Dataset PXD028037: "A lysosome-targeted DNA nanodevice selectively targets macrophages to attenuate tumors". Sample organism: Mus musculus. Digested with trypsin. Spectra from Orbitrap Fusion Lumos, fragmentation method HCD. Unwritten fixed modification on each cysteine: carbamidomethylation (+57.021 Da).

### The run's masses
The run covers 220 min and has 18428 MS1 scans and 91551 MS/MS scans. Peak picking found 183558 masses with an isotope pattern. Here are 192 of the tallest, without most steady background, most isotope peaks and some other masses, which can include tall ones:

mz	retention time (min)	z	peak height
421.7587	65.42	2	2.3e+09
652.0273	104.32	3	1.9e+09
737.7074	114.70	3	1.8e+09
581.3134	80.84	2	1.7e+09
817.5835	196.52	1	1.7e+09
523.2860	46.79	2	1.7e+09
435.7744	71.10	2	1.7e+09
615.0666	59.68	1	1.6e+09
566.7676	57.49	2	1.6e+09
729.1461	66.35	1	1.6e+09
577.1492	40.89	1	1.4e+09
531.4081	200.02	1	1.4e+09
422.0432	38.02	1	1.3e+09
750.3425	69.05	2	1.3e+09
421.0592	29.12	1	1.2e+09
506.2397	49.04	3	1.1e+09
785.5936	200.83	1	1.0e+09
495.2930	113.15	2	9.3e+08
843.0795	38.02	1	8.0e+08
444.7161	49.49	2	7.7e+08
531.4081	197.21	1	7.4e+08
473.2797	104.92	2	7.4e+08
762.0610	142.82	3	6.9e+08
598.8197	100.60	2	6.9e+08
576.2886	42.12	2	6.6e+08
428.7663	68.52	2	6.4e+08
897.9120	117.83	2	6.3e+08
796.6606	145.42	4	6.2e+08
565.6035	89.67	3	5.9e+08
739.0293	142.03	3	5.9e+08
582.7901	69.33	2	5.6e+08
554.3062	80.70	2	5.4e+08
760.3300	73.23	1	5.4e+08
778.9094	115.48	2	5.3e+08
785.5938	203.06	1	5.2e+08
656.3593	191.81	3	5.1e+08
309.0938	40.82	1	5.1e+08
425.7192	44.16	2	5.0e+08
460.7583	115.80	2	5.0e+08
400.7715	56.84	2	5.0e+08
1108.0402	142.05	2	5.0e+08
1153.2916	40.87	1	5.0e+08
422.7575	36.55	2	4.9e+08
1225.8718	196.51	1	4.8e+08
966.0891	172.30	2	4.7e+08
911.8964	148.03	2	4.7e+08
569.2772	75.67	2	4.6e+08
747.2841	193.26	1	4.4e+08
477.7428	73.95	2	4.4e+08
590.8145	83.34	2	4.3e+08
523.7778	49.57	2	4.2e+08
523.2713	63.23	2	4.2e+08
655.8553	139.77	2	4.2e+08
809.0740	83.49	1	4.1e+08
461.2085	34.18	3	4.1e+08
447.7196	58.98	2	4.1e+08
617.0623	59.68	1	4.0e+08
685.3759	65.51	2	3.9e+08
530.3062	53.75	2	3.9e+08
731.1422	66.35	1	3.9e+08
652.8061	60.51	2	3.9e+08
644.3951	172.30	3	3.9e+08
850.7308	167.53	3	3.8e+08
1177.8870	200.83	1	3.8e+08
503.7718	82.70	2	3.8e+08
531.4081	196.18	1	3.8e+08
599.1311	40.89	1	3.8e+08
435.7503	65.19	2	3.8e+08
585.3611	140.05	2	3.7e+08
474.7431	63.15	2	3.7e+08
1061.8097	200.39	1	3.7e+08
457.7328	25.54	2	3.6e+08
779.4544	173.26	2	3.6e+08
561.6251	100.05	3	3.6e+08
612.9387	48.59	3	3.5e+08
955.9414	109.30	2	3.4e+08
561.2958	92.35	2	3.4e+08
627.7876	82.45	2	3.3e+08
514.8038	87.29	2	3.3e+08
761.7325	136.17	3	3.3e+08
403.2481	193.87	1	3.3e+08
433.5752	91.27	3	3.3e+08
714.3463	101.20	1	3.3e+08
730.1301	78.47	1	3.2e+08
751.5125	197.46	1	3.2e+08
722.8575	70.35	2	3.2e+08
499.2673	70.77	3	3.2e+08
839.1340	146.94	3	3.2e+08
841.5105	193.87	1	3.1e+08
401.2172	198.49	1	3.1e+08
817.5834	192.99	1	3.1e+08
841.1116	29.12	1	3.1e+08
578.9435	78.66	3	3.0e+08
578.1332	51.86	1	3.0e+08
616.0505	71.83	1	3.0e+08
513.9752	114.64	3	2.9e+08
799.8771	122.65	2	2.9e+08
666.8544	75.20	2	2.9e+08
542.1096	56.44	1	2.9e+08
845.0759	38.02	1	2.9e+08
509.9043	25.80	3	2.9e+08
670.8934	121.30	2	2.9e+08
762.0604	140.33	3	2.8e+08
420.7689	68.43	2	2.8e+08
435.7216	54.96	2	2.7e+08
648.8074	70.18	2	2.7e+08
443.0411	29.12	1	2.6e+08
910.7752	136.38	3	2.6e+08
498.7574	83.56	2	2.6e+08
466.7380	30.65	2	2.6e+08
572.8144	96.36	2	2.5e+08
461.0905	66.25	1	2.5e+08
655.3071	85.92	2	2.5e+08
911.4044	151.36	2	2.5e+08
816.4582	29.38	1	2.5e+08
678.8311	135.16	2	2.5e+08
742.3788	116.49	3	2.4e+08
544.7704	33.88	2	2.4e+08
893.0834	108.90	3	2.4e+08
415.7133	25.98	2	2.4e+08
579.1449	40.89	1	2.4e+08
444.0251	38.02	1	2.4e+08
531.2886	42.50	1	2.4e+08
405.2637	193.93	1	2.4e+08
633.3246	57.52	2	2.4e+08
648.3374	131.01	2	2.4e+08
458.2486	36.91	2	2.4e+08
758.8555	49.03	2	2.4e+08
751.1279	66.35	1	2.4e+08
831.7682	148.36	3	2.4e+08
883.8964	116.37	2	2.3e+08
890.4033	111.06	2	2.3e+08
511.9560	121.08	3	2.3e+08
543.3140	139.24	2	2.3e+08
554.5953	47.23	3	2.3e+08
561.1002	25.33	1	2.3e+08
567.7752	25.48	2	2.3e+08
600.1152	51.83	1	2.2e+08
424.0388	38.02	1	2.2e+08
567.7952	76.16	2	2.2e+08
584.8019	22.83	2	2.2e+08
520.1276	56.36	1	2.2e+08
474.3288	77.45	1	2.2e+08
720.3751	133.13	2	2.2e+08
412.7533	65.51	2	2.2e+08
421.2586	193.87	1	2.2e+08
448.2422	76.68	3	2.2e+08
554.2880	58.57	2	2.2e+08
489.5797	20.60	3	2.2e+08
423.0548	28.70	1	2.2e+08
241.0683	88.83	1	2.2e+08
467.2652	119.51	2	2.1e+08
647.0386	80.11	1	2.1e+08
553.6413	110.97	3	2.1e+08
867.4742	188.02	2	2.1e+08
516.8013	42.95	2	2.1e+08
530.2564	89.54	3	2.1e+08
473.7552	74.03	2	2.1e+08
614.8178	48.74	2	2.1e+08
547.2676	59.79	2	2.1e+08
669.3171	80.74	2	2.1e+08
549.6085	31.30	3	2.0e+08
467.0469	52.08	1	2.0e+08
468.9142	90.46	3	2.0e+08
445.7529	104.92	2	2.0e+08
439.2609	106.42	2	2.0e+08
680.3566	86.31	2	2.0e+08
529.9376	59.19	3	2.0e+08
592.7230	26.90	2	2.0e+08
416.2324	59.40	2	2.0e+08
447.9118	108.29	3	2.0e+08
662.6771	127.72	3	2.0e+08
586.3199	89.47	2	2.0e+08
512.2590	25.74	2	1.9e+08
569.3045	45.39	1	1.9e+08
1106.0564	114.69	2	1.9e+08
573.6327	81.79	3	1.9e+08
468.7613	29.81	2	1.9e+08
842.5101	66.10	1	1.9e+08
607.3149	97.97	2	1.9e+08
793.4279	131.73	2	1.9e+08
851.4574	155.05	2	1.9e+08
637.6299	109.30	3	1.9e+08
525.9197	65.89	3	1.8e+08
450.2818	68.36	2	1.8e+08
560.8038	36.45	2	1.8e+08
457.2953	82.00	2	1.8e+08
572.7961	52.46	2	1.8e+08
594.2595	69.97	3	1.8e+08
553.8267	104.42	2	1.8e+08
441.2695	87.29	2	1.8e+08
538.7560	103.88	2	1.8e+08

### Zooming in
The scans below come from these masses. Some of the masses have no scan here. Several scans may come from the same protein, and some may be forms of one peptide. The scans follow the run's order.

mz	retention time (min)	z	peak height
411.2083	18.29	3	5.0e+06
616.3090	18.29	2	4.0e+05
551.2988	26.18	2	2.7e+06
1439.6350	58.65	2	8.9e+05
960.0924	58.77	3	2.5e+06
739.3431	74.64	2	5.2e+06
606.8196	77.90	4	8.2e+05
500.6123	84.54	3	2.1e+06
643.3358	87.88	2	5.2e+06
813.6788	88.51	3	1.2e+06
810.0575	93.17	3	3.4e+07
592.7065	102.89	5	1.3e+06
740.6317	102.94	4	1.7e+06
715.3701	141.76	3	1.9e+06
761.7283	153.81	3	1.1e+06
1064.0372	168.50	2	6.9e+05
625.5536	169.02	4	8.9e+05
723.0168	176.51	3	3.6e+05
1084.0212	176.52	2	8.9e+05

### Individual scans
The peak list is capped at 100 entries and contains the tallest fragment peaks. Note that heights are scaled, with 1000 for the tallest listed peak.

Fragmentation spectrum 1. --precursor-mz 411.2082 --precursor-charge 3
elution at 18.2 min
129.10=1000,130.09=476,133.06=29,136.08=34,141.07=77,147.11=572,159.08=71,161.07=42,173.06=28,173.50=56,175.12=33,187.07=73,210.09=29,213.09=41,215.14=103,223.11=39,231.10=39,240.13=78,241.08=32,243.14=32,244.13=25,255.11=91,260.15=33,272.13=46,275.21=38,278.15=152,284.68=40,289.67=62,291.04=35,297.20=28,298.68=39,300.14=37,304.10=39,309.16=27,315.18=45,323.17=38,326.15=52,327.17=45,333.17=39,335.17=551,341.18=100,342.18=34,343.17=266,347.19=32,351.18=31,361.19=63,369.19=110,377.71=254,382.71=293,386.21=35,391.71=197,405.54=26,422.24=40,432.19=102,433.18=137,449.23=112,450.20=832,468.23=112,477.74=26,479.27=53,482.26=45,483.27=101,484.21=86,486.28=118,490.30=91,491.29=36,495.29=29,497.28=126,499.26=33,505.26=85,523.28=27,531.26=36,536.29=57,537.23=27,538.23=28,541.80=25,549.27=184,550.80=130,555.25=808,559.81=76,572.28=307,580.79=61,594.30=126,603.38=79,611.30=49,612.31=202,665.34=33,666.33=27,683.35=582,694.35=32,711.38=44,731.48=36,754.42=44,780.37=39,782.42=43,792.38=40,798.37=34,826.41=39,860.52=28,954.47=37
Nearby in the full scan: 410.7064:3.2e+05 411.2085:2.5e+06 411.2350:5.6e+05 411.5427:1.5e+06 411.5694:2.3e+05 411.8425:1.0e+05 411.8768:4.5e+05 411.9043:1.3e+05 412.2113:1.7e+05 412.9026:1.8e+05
Plausible peptides: {"ADRPDKVN(deam)GMK": "secure, 99%"}
Peak identities: {"129.10": "y1-H2O", "130.09": "y1-NH3", "147.11": "y1", "159.08": "a2", "173.06": "int N(deam)G", "187.07": "b2", "213.09": "int PD", "244.13": "int DK", "260.15": "y2-H2O", "272.13": "int DR", "278.15": "y2", "304.10": "int N(deam)GM", "315.18": "a3", "326.15": "b3-NH3", "333.17": "b6-H2O^2", "335.17": "y3", "341.18": "int PDK", "342.18": "b6^2", "343.17": "b3", "369.19": "int DRP", "382.71": "b7-H2O^2", "391.71": "b7^2", "432.19": "y4-H2O", "433.18": "y4-NH3", "449.23": "b8^2", "450.20": "y4", "484.21": "int DRPD", "497.28": "int RPDK", "523.28": "y9^2", "538.23": "b5-NH3", "549.27": "y5", "555.25": "b5", "572.28": "y10-NH3^2", "580.79": "y10^2", "665.34": "b6-H2O", "683.35": "b6", "754.42": "a7", "782.42": "b7", "792.38": "y7", "954.47": "b9"}

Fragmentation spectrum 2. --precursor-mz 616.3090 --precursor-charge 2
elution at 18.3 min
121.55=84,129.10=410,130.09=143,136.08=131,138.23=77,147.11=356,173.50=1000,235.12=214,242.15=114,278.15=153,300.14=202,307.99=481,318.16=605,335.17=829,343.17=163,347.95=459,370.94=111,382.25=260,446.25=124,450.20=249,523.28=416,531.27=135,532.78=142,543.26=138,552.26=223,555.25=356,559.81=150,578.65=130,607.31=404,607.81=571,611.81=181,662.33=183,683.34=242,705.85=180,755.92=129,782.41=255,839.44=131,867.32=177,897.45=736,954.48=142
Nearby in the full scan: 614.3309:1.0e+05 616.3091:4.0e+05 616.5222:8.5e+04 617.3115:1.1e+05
The same neutral mass as scan 1, at another charge and at about the same time. The peaks in common include that scan's b6, b7, b9, y1, y2, y3, y4 and y9^2.
Plausible peptides: {"ADRPDKVN(deam)GMK": "secure, 99%"}
Peak identities: {"129.10": "y1-H2O", "130.09": "y1-NH3", "147.11": "y1", "278.15": "y2", "335.17": "y3", "343.17": "b3", "450.20": "y4", "523.28": "y9^2", "543.26": "b10^2", "555.25": "b5", "607.31": "parent-H2O^2", "607.81": "parent-H2O^2 iso1", "683.34": "b6", "782.41": "b7", "897.45": "b8", "954.48": "b9"}

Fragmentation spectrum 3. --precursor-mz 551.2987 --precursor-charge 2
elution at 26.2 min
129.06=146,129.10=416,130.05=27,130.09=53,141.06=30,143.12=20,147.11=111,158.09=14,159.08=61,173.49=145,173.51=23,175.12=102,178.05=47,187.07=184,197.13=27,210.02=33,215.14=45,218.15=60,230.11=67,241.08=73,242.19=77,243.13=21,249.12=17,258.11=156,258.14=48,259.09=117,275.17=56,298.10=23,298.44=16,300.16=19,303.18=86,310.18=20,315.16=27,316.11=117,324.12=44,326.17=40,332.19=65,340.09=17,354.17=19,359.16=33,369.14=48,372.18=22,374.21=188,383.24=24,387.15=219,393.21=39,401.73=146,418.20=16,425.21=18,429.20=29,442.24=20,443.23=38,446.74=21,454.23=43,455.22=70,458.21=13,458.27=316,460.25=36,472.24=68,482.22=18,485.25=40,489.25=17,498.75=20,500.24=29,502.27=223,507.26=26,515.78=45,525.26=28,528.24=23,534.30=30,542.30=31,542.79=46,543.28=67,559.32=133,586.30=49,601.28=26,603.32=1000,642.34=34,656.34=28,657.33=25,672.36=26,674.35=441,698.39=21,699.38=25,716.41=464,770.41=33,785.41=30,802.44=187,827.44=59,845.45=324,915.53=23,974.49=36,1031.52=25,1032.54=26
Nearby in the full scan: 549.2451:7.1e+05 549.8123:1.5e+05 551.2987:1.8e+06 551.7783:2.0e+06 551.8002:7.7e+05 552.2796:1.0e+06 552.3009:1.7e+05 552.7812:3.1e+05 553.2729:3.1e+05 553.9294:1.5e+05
Plausible peptides: {"ADLKDVQNAK": "secure, 99%"}
Peak identities: {"129.10": "y1-H2O", "130.09": "y1-NH3", "147.11": "y1", "159.08": "a2", "187.07": "b2", "218.15": "y2", "300.16": "b3", "315.16": "y3-NH3", "332.19": "y3", "393.21": "y7-NH3^2", "401.73": "y7^2", "442.24": "y4-H2O", "443.23": "y4-NH3", "458.27": "y8^2", "460.25": "y4", "472.24": "int DLKD", "507.26": "y9-NH3^2", "515.78": "y9^2", "525.26": "b5-H2O", "542.30": "parent-H2O^2", "542.79": "parent-NH3^2", "543.28": "b5", "559.32": "y5", "642.34": "b6", "656.34": "y6-H2O", "657.33": "y6-NH3", "674.35": "y6", "770.41": "b7", "785.41": "y7-NH3", "802.44": "y7", "915.53": "y8"}
Another precursor seems to contribute: AGEEITQAQR (2+, m/z 551.78): b2 129.06, y1 175.12, b3 258.11, y2 303.18, y3 374.21, b4 387.15, b5 500.24, y4 502.27, b6 601.28, y5 603.32, y6 716.41, y7 845.45, y8 974.49, y9 1031.52

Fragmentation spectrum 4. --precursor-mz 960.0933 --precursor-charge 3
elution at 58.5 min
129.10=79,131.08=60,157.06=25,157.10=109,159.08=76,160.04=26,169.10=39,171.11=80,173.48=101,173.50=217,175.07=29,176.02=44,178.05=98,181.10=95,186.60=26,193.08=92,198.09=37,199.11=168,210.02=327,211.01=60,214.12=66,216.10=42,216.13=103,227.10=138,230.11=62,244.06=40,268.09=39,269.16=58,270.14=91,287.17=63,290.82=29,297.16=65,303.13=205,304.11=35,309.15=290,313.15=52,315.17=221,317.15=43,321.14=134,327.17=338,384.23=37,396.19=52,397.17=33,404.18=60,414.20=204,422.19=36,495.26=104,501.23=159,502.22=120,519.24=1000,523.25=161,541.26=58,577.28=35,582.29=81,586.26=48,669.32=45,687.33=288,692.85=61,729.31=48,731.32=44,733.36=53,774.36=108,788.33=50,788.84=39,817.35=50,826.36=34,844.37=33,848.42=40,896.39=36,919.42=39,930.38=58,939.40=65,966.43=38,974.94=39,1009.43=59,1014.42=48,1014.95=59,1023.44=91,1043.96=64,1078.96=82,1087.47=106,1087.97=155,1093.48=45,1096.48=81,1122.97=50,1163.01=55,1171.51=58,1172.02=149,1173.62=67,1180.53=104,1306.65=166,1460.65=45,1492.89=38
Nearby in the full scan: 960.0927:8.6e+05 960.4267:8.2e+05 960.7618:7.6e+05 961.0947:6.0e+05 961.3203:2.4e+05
Plausible peptides: {"GVGTPEPTNSAEEPEHAAN(deam)GSASPAPTQSS": "uncertain, 60%", "GVGTPEPTN(deam)SAEEPEHAANGSASPAPTQSS": "outside chance, 25%"}
Localization is not certain.
Peak identities, assuming the first: {"129.10": "a2", "131.08": "int GT-CO", "157.10": "b2", "159.08": "int GT", "169.10": "int PA", "171.11": "int TP-CO", "175.07": "y2-H2O", "181.10": "int TP-H2O", "193.08": "y2", "198.09": "int TN-H2O", "199.11": "int TP", "214.12": "b3", "216.10": "int TN", "227.10": "int PE", "230.11": "int TQ", "270.14": "int APT", "287.17": "a4", "297.16": "b4-H2O", "303.13": "y3-H2O", "304.11": "y3-NH3", "309.15": "int PTQ-H2O", "313.15": "int PTN", "315.17": "b4", "317.15": "int TQS", "321.14": "y3", "327.17": "int PTQ", "404.18": "y4-H2O", "414.20": "int PTQS", "422.19": "y4", "495.26": "int PAPTQ", "501.23": "y5-H2O", "519.24": "y5", "523.25": "b6-H2O", "541.26": "b6", "582.29": "int PAPTQS", "669.32": "y7-H2O", "687.33": "y7", "774.36": "y8", "1043.96": "b22-H2O^2", "1096.48": "b23^2", "1171.51": "b25-H2O^2", "1172.02": "b25-H2O^2 iso1", "1180.53": "b25^2"}

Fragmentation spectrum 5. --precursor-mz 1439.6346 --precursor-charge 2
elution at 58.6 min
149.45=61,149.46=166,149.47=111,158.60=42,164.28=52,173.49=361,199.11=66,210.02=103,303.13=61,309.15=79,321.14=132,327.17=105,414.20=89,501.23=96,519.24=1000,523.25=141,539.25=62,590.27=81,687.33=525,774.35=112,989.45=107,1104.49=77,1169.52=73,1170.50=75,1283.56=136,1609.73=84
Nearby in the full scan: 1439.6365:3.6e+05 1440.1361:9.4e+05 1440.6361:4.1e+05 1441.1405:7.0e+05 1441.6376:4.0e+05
Plausible peptides: {"GVGTPEPTNSAEEPEHAAN(deam)GSASPAPTQSS": "probable, 85%"}
Peak identities: {"199.11": "int TP", "303.13": "y3-H2O", "309.15": "int PTQ-H2O", "321.14": "y3", "327.17": "int PTQ", "414.20": "int PTQS", "501.23": "y5-H2O", "519.24": "y5", "523.25": "b6-H2O", "539.25": "int PEPTN", "590.27": "y6", "687.33": "y7", "774.35": "y8", "989.45": "y11", "1104.49": "y12", "1169.52": "y24^2", "1609.73": "y17"}

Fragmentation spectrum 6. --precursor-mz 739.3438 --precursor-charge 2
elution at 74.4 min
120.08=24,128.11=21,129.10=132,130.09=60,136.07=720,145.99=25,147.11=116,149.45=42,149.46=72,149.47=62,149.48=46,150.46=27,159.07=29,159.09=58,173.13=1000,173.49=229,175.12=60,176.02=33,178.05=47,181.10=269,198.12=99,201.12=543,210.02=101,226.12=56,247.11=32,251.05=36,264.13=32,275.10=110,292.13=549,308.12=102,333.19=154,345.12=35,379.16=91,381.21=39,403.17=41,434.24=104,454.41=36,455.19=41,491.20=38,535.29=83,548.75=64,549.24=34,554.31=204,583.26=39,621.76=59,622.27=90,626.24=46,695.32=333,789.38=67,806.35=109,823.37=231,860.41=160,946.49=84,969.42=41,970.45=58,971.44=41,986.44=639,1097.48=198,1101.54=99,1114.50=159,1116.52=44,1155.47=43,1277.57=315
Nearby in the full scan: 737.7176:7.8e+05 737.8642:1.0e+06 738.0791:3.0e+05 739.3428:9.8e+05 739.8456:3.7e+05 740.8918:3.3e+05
Plausible peptides: {"TVYQYQCTTWK": "secure, 99%"}
Peak identities: {"129.10": "y1-H2O", "130.09": "y1-NH3", "136.07": "Imm-Y", "147.11": "y1", "159.09": "Imm-W", "173.13": "a2", "201.12": "b2", "264.13": "int YQ-CO", "292.13": "int YQ", "333.19": "y2", "434.24": "y3", "455.19": "int YQY", "535.29": "y4", "548.75": "y8-H2O^2", "549.24": "y8-NH3^2", "695.32": "y5", "806.35": "y6-NH3", "823.37": "y6", "969.42": "y7-NH3", "986.44": "y7", "1097.48": "y8-NH3", "1114.50": "y8", "1277.57": "y9"}

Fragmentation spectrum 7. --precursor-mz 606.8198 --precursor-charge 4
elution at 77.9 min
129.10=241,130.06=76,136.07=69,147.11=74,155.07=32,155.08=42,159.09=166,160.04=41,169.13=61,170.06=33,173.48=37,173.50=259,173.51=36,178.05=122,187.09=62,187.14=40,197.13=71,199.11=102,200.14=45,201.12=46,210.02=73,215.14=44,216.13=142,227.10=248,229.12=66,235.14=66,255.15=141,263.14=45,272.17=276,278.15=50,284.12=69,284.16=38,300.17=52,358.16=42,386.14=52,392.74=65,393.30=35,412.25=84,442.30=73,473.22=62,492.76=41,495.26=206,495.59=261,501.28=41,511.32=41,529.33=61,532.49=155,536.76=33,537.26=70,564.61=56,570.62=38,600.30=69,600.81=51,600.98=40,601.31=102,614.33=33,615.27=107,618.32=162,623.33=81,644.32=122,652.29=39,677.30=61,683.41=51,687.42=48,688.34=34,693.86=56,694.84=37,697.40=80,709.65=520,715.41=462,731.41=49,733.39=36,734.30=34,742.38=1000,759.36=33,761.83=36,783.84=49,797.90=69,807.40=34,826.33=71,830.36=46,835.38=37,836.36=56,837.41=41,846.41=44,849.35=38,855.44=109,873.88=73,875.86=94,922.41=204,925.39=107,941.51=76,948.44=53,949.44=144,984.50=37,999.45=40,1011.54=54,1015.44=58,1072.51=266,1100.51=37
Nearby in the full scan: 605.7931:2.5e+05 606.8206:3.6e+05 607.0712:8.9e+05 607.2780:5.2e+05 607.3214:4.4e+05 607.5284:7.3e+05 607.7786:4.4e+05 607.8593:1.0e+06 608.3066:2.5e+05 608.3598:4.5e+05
Plausible peptides: {"KTLVSWPEPVSKPESASKPHGY": "secure, 99%"}
Peak identities: {"136.07": "Imm-Y", "159.09": "Imm-W", "412.25": "int PVSK", "442.30": "b4", "473.22": "y4", "495.26": "y14^3", "495.59": "y14^3 iso1", "511.32": "b5-H2O", "529.33": "b5", "536.76": "y10^2", "570.62": "y16^3", "600.30": "int PESASK", "601.31": "y5", "644.32": "y12^2", "687.42": "a6", "688.34": "y6", "693.86": "y13^2", "697.40": "b6-H2O", "715.41": "b6", "742.38": "y14^2", "797.90": "y15-H2O^2", "846.41": "y8", "855.44": "y16^2", "941.51": "b8", "1072.51": "y10"}

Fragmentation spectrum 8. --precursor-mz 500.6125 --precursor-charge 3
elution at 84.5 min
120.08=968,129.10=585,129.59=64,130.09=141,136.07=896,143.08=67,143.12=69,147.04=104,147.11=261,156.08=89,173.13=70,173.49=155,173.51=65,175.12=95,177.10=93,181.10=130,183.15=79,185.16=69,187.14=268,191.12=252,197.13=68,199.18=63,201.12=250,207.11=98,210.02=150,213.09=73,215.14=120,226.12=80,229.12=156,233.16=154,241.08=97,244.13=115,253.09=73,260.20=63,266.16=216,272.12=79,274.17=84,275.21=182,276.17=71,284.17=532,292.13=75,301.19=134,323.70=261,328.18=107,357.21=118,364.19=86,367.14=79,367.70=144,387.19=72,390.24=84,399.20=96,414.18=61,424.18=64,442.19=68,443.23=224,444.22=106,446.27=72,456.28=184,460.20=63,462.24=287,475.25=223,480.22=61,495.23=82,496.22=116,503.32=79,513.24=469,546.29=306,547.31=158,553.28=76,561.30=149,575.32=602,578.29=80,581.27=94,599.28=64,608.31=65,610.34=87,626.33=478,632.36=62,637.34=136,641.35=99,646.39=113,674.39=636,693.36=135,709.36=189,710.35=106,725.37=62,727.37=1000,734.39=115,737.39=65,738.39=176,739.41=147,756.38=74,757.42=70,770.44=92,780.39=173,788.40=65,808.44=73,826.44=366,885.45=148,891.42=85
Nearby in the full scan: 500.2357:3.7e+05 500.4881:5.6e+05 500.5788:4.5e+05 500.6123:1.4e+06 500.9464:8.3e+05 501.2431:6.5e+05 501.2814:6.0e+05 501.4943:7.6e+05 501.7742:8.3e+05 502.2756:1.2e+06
Plausible peptides: {"AFKDIVVTINDHK": "secure, 99%"}
Peak identities: {"120.08": "Imm-F", "129.10": "y1-H2O", "130.09": "y1-NH3", "147.11": "y1", "173.13": "int VT-CO", "187.14": "int TI-CO", "191.12": "a2", "197.13": "int TI-H2O", "201.12": "int VT", "215.14": "int TI", "229.12": "int DI", "244.13": "int KD", "253.09": "int DH", "266.16": "y2-H2O", "276.17": "int FK", "284.17": "y2", "328.18": "int DIV", "357.21": "int KDI", "364.19": "y6^2", "367.14": "int NDH", "399.20": "y3", "444.22": "b4-H2O", "456.28": "int KDIV", "462.24": "b4", "480.22": "int INDH", "495.23": "y4-H2O", "496.22": "y4-NH3", "513.24": "y4", "575.32": "b5", "608.31": "y5-H2O", "626.33": "y5", "632.36": "y11-H2O^2", "646.39": "a6", "674.39": "b6", "709.36": "y6-H2O", "727.37": "y6", "808.44": "y7-H2O", "826.44": "y7"}

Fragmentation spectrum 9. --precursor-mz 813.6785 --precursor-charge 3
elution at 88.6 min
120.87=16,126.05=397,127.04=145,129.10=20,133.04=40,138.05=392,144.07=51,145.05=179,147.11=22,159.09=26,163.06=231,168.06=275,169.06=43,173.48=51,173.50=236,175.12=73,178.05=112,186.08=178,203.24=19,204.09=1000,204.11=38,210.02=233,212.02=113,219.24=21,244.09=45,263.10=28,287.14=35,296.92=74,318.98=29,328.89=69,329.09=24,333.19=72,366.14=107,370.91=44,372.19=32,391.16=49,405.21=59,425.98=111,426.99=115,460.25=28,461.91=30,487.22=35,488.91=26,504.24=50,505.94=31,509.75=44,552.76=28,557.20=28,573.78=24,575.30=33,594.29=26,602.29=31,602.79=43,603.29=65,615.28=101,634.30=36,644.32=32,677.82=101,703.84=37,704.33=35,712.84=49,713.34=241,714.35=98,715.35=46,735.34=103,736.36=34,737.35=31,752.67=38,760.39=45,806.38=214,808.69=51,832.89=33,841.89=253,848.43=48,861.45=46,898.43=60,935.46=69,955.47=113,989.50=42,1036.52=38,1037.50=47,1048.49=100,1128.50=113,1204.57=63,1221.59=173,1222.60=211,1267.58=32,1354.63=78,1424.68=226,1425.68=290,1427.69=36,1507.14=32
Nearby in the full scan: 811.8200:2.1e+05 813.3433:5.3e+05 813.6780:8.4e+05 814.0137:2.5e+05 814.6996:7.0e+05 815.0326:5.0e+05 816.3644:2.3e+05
Plausible peptides: {"AN(HexNAc2Hex5)TSICLEWK selected as M+1": "probable, 90%"}
Peak identities: {"129.10": "y1-H2O", "133.04": "Imm-C(cam)", "138.05": "oxonium HexNAc fragment", "144.07": "oxonium HexNAc fragment", "147.11": "y1", "159.09": "Imm-W", "168.06": "oxonium HexNAc-2H2O", "169.06": "b2-NH3", "186.08": "oxonium HexNAc-H2O", "204.09": "oxonium HexNAc", "287.14": "b3", "333.19": "y2", "366.14": "oxonium HexHexNAc", "509.75": "y8-H2O^2", "712.84": "Y1^2", "713.34": "Y1^2 iso1", "735.34": "y5", "848.43": "y6", "935.46": "y7", "1036.52": "y8", "1221.59": "Y0", "1222.60": "Y0 iso1", "1424.68": "Y1", "1425.68": "Y1 iso1"}

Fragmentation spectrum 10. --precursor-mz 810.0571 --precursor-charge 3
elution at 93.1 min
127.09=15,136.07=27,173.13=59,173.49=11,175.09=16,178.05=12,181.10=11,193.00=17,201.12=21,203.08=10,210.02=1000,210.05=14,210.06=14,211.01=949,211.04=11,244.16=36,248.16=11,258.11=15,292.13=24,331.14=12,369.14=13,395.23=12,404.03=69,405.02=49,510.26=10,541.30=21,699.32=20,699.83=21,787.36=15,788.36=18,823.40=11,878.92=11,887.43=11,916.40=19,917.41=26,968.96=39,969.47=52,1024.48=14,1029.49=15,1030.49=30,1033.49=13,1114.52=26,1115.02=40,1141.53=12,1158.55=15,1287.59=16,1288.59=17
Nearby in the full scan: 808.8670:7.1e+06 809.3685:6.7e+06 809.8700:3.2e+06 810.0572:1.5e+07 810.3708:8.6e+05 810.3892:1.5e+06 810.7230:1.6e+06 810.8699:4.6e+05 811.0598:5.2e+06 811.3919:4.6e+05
Plausible peptides: {"TVYQYQCTTWKGEELPAEPK": "probable, 90%"}
Peak identities: {"136.07": "Imm-Y", "173.13": "a2", "201.12": "b2", "244.16": "y2", "541.30": "y5", "823.40": "y14^2", "878.92": "y15-NH3^2", "887.43": "y15^2", "968.96": "y16^2", "969.47": "y16^2 iso1", "1024.48": "y17-NH3^2", "1114.52": "y18^2", "1115.02": "y18^2 iso1", "1141.53": "b19^2"}

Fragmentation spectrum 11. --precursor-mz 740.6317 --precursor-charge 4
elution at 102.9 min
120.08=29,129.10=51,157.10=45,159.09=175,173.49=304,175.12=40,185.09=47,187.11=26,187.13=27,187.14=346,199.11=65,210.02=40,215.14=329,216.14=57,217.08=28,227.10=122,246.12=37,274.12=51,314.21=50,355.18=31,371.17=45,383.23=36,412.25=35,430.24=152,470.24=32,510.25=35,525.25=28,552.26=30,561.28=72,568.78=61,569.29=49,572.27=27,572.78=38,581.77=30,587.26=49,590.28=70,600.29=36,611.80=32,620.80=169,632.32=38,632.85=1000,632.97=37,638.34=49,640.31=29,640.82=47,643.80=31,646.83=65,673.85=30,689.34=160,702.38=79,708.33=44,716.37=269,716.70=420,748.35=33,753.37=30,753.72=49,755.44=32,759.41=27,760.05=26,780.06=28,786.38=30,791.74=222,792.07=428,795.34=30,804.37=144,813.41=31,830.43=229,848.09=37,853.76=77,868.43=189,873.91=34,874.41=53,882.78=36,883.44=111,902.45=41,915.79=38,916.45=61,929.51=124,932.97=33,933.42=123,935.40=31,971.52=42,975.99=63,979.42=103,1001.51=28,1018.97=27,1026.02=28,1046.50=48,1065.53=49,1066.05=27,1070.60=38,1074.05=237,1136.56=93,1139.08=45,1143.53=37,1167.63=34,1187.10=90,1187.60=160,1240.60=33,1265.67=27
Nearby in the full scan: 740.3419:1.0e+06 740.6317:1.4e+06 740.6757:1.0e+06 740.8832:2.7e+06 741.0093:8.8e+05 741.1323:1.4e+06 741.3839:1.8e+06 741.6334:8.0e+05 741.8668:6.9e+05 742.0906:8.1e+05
Plausible peptides: {"TLVSWPEPVSKPESASKPHGYVLCYK": "probable, 90%"}
Peak identities: {"129.10": "y1-H2O", "159.09": "Imm-W", "187.14": "a2", "215.14": "b2", "314.21": "b3", "371.17": "int SWP", "383.23": "b4-H2O", "412.25": "int PVSK", "470.24": "int VSWP", "510.25": "int PEPVS", "568.78": "y9^2", "716.37": "y19^3", "716.70": "y19^3 iso1", "760.05": "b21^3", "791.74": "y21^3", "792.07": "y21^3 iso1", "813.41": "b7", "853.76": "y22^3", "868.43": "y15^2", "882.78": "y23^3", "902.45": "y7", "915.79": "y24^3", "975.99": "y17^2", "1065.53": "y19-NH3^2", "1074.05": "y19^2", "1136.56": "y9", "1187.10": "y21^2", "1187.60": "y21^2 iso1"}

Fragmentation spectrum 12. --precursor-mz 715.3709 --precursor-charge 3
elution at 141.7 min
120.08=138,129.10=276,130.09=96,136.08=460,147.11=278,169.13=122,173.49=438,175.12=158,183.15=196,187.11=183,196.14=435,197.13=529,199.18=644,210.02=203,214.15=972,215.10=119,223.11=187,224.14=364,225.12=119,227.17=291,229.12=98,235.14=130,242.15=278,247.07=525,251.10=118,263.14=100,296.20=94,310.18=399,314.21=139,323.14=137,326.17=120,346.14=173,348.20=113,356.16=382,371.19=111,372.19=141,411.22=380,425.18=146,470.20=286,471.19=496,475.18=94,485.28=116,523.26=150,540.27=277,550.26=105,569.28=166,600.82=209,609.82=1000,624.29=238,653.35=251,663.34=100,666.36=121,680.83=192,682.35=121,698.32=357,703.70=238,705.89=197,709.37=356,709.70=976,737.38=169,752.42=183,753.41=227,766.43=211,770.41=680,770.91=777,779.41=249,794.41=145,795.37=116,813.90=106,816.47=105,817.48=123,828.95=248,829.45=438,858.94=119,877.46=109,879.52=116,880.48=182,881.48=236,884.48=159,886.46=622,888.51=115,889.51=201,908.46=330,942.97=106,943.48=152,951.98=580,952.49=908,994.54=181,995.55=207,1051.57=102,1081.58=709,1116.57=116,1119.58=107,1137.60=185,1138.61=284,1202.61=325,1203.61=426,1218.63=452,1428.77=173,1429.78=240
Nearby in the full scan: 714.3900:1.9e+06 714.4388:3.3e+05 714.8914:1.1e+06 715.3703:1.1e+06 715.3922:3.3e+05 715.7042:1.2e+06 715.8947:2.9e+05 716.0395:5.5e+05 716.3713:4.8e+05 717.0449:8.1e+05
Plausible peptides: {"QLMDVEPIHSDILLETYK": "secure, 99%"}
Peak identities: {"129.10": "y1-H2O", "130.09": "y1-NH3", "136.08": "Imm-Y", "147.11": "y1", "187.11": "int DV-CO", "199.18": "int IL-CO", "214.15": "a2", "215.10": "int DV", "224.14": "b2-H2O", "225.12": "b2-NH3", "227.17": "int IL", "229.12": "int VE", "242.15": "b2", "247.07": "int MD", "310.18": "y2", "326.17": "int VEP", "346.14": "int MDV", "348.20": "int PIH", "356.16": "b3-NH3", "411.22": "y3", "470.20": "b4-H2O", "471.19": "b4-NH3", "475.18": "int MDVE", "523.26": "b9-H2O^2", "540.27": "y4", "550.26": "int PIHSD", "569.28": "b5-H2O", "600.82": "y10-H2O^2", "609.82": "y10^2", "624.29": "b11-H2O^2", "653.35": "y5", "663.34": "int PIHSDI", "666.36": "y11^2", "680.83": "b12-H2O^2", "698.32": "b6-H2O", "705.89": "y12-H2O^2", "709.37": "parent-H2O^3", "709.70": "parent-NH3^3", "737.38": "b13-H2O^2", "766.43": "y6", "770.41": "y13-H2O^2", "770.91": "y13-H2O^2 iso1", "779.41": "y13^2", "794.41": "b14-NH3^2", "795.37": "b7-H2O", "828.95": "y14^2", "829.45": "y14^2 iso1", "877.46": "y15-H2O^2", "879.52": "y7", "886.46": "y15^2", "908.46": "b8-H2O", "942.97": "y16-H2O^2", "951.98": "y16^2", "952.49": "y16^2 iso1", "994.54": "y8", "995.55": "y8 iso1", "1081.58": "y9", "1218.63": "y10", "1428.77": "y12", "1429.78": "y12 iso1"}

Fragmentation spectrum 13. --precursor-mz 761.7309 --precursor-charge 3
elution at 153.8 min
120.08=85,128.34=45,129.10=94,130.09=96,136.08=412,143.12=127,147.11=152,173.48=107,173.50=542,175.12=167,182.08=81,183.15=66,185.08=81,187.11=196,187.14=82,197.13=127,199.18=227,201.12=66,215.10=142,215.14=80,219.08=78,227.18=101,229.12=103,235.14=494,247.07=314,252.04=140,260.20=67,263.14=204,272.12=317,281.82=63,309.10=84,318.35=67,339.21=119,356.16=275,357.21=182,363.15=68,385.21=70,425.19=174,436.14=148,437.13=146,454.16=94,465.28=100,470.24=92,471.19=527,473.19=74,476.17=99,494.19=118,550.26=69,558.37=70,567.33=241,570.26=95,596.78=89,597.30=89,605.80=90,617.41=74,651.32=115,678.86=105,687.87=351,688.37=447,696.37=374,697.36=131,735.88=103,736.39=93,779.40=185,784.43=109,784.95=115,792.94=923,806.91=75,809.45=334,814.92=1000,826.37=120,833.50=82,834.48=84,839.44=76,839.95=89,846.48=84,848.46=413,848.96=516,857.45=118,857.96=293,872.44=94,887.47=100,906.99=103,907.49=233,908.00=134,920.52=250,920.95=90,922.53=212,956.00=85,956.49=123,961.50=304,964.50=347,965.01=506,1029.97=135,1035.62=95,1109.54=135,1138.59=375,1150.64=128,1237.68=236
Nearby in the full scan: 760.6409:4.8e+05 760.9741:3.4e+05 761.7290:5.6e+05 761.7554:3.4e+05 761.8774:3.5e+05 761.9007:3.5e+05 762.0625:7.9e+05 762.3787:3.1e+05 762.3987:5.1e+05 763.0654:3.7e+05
Plausible peptides: {"(pyro)-QLMDVEPIHSDILLETYKR": "secure, 99%"}
Peak identities: {"136.08": "Imm-Y", "175.12": "y1", "197.13": "a2", "356.16": "b3", "454.16": "b4-NH3", "471.19": "b4", "550.26": "int PIHSD", "567.33": "y4", "570.26": "b5", "678.86": "y11-H2O^2", "687.87": "y11^2", "688.37": "y11^2 iso1", "696.37": "y5", "784.43": "y13-NH3^2", "792.94": "y13^2", "809.45": "y6", "848.46": "y14-H2O^2", "848.96": "y14-NH3^2", "857.45": "y14^2", "906.99": "y15^2", "922.53": "y7", "956.00": "y16-NH3^2", "956.49": "y16-NH3^2 iso1", "964.50": "y16^2", "965.01": "y16^2 iso1", "1035.62": "y8", "1150.64": "y9", "1237.68": "y10"}
Another precursor seems to contribute: VDGISMSFQNLLAK (2+, m/z 761.90): y1 147.11, b2 215.10, b3 272.12, b4 385.21, y8 920.52, y10 1138.59

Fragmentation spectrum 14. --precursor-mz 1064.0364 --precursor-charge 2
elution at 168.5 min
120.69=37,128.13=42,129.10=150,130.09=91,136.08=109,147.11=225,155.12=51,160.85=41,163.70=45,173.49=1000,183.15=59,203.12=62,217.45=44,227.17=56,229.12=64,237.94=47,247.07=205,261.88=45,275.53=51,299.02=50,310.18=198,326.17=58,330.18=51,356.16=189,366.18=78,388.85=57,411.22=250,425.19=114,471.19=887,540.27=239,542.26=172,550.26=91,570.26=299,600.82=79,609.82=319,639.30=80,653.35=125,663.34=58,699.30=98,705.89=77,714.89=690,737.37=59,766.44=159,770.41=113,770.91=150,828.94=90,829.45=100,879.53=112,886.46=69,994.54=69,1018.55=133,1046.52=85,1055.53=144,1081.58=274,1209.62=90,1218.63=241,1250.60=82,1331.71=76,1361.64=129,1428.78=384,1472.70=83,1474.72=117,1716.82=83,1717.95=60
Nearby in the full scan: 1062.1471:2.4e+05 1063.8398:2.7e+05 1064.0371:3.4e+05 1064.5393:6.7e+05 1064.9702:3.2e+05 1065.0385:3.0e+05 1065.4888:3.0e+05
Relative to scan 12, the neutral mass is about 17.03 Da lighter. Shared peaks include that scan's y7, y8, y9, y10, y10^2, y12, y14^2 and y15^2.
Plausible peptides: {"(pyro)-QLMDVEPIHSDILLETYK": "secure, 99%"}
Peak identities: {"129.10": "y1-H2O", "130.09": "y1-NH3", "136.08": "Imm-Y", "147.11": "y1", "227.17": "int IL", "229.12": "int VE", "247.07": "int MD", "310.18": "y2", "326.17": "int VEP", "356.16": "b3", "411.22": "y3", "471.19": "b4", "540.27": "y4", "542.26": "a5", "550.26": "int PIHSD", "570.26": "b5", "600.82": "y10-H2O^2", "609.82": "y10^2", "653.35": "y5", "663.34": "int PIHSDI", "699.30": "b6", "705.89": "y12-H2O^2", "714.89": "y12^2", "766.44": "y6", "770.41": "y13-H2O^2", "770.91": "y13-NH3^2", "828.94": "y14^2", "829.45": "y14^2 iso1", "879.53": "y7", "886.46": "y15^2", "994.54": "y8", "1055.53": "parent-NH3^2", "1081.58": "y9", "1218.63": "y10", "1331.71": "y11", "1361.64": "b12", "1428.78": "y12", "1474.72": "b13"}

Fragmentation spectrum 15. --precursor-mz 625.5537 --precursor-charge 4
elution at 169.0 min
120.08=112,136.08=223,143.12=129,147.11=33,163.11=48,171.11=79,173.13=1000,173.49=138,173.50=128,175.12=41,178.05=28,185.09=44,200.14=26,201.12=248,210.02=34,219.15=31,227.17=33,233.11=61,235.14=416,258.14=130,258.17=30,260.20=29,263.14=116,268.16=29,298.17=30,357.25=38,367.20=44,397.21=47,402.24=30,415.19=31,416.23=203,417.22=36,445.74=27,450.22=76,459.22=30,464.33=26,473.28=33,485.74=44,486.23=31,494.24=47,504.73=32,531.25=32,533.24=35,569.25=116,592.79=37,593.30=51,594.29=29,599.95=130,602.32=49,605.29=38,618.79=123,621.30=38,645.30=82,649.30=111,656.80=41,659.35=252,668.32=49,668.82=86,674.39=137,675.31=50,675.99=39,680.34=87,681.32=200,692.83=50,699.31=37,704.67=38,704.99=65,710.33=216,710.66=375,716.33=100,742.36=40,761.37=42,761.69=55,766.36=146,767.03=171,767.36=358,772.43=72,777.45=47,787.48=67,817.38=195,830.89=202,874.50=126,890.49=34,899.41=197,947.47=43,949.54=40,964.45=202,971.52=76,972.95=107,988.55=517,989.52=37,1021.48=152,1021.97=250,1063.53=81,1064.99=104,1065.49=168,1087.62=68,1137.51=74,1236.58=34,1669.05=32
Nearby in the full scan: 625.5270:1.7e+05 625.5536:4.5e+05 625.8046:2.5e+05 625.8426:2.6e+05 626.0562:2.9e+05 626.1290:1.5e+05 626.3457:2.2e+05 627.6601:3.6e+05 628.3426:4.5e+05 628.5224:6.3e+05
Plausible peptides: {"SLGISPFHEFAEVVFTANDSGPR, carrying a sodium ion in place of a proton (+21.982 Da) at an undetermined site": "probable, 90%"}
Peak identities: {"120.08": "Imm-F", "143.12": "int LG-CO", "171.11": "int LG", "173.13": "a2", "175.12": "y1", "185.09": "int SP", "201.12": "b2", "258.14": "b3", "416.23": "y4", "531.25": "y5", "599.95": "y16^3", "621.30": "parent-NH3^4", "645.30": "y6", "681.32": "y18^3", "692.83": "y13^2", "699.31": "y7-NH3", "710.33": "y19^3", "710.66": "y19^3 iso1", "716.33": "y7", "766.36": "y14^2", "767.03": "y21^3", "767.36": "y21^3 iso1", "817.38": "y8", "830.89": "y15^2", "899.41": "y16^2", "964.45": "y9", "972.95": "y17^2", "1021.48": "y18^2", "1021.97": "y18^2 iso1", "1064.99": "y19^2", "1065.49": "y19^2 iso1"}

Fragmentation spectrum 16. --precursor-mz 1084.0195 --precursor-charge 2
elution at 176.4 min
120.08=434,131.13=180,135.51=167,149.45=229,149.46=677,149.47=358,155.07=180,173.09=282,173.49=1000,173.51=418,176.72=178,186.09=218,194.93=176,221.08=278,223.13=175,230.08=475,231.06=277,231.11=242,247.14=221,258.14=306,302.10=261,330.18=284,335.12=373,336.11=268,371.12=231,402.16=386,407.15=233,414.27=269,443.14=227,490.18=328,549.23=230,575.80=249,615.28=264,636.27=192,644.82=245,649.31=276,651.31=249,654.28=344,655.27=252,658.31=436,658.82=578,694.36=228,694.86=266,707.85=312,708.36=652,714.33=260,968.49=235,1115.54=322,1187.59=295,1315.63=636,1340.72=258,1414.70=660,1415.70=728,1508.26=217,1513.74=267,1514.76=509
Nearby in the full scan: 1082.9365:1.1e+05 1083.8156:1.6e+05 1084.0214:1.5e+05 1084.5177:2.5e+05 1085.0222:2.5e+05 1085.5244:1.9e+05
Plausible peptides: {"SLGISPFHEFAEVVFTANDS": "probable, 85%"}
Peak identities: {"120.08": "Imm-F", "221.08": "y2", "258.14": "b3", "335.12": "y3", "402.16": "int TAND", "490.18": "y5-NH3", "636.27": "y6-H2O", "649.31": "b12-H2O^2", "654.28": "y6", "658.31": "b12^2", "658.82": "b12^2 iso1", "707.85": "b13^2", "968.49": "b9", "1115.54": "b10", "1315.63": "b12", "1414.70": "b13", "1415.70": "b13 iso1", "1513.74": "b14"}

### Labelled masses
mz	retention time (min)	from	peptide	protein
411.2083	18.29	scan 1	ADRPDKVN(deam)GMK	Ptprc
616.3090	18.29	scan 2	ADRPDKVN(deam)GMK	Ptprc
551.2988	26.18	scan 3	ADLKDVQNAK	Ptprc
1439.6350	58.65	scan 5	GVGTPEPTNSAEEPEHAAN(deam)GSASPAPTQSS	Ptprc
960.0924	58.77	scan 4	GVGTPEPTNSAEEPEHAAN(deam)GSASPAPTQSS (site uncertain)	Ptprc
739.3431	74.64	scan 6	TVYQYQCTTWK	Ptprc
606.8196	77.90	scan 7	KTLVSWPEPVSKPESASKPHGY	Ptprc
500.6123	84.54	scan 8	AFKDIVVTINDHK	Ptprc
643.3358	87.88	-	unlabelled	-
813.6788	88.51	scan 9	AN(HexNAc2Hex5)TSICLEWK selected as M+1	Ptprc
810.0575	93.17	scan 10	TVYQYQCTTWKGEELPAEPK	Ptprc
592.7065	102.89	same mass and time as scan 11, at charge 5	TLVSWPEPVSKPESASKPHGYVLCYK	Ptprc
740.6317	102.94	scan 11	TLVSWPEPVSKPESASKPHGYVLCYK	Ptprc
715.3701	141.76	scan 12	QLMDVEPIHSDILLETYK	Ptprc
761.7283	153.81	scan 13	(pyro)-QLMDVEPIHSDILLETYKR	Ptprc
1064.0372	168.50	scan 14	(pyro)-QLMDVEPIHSDILLETYK	Ptprc
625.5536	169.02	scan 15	SLGISPFHEFAEVVFTANDSGPR with a sodium ion in place of a proton (+21.982 Da); the site is not settled	TTR of Bos taurus, a contaminant
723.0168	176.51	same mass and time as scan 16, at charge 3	SLGISPFHEFAEVVFTANDS	TTR of Bos taurus, a contaminant
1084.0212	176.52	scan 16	SLGISPFHEFAEVVFTANDS	TTR of Bos taurus, a contaminant

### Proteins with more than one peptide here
- Scans 1, 2, 3, 4, 5, 6, 7, 8, 9, 10, 11, 12, 13 and 14: 11 peptides of Receptor-type tyrosine-protein phosphatase C (Ptprc, P06800). These scans cover residues 225-234, 291-300, 391-417, 471-481, 615-633, 764-776, 1105-1124 and 1264-1293 of its 1293 residues.
- Scans 15 and 16: 2 peptides of Transthyretin (TTR, O46375, Bos taurus), a common contaminant. These scans cover residues 101-123 of its 147 residues.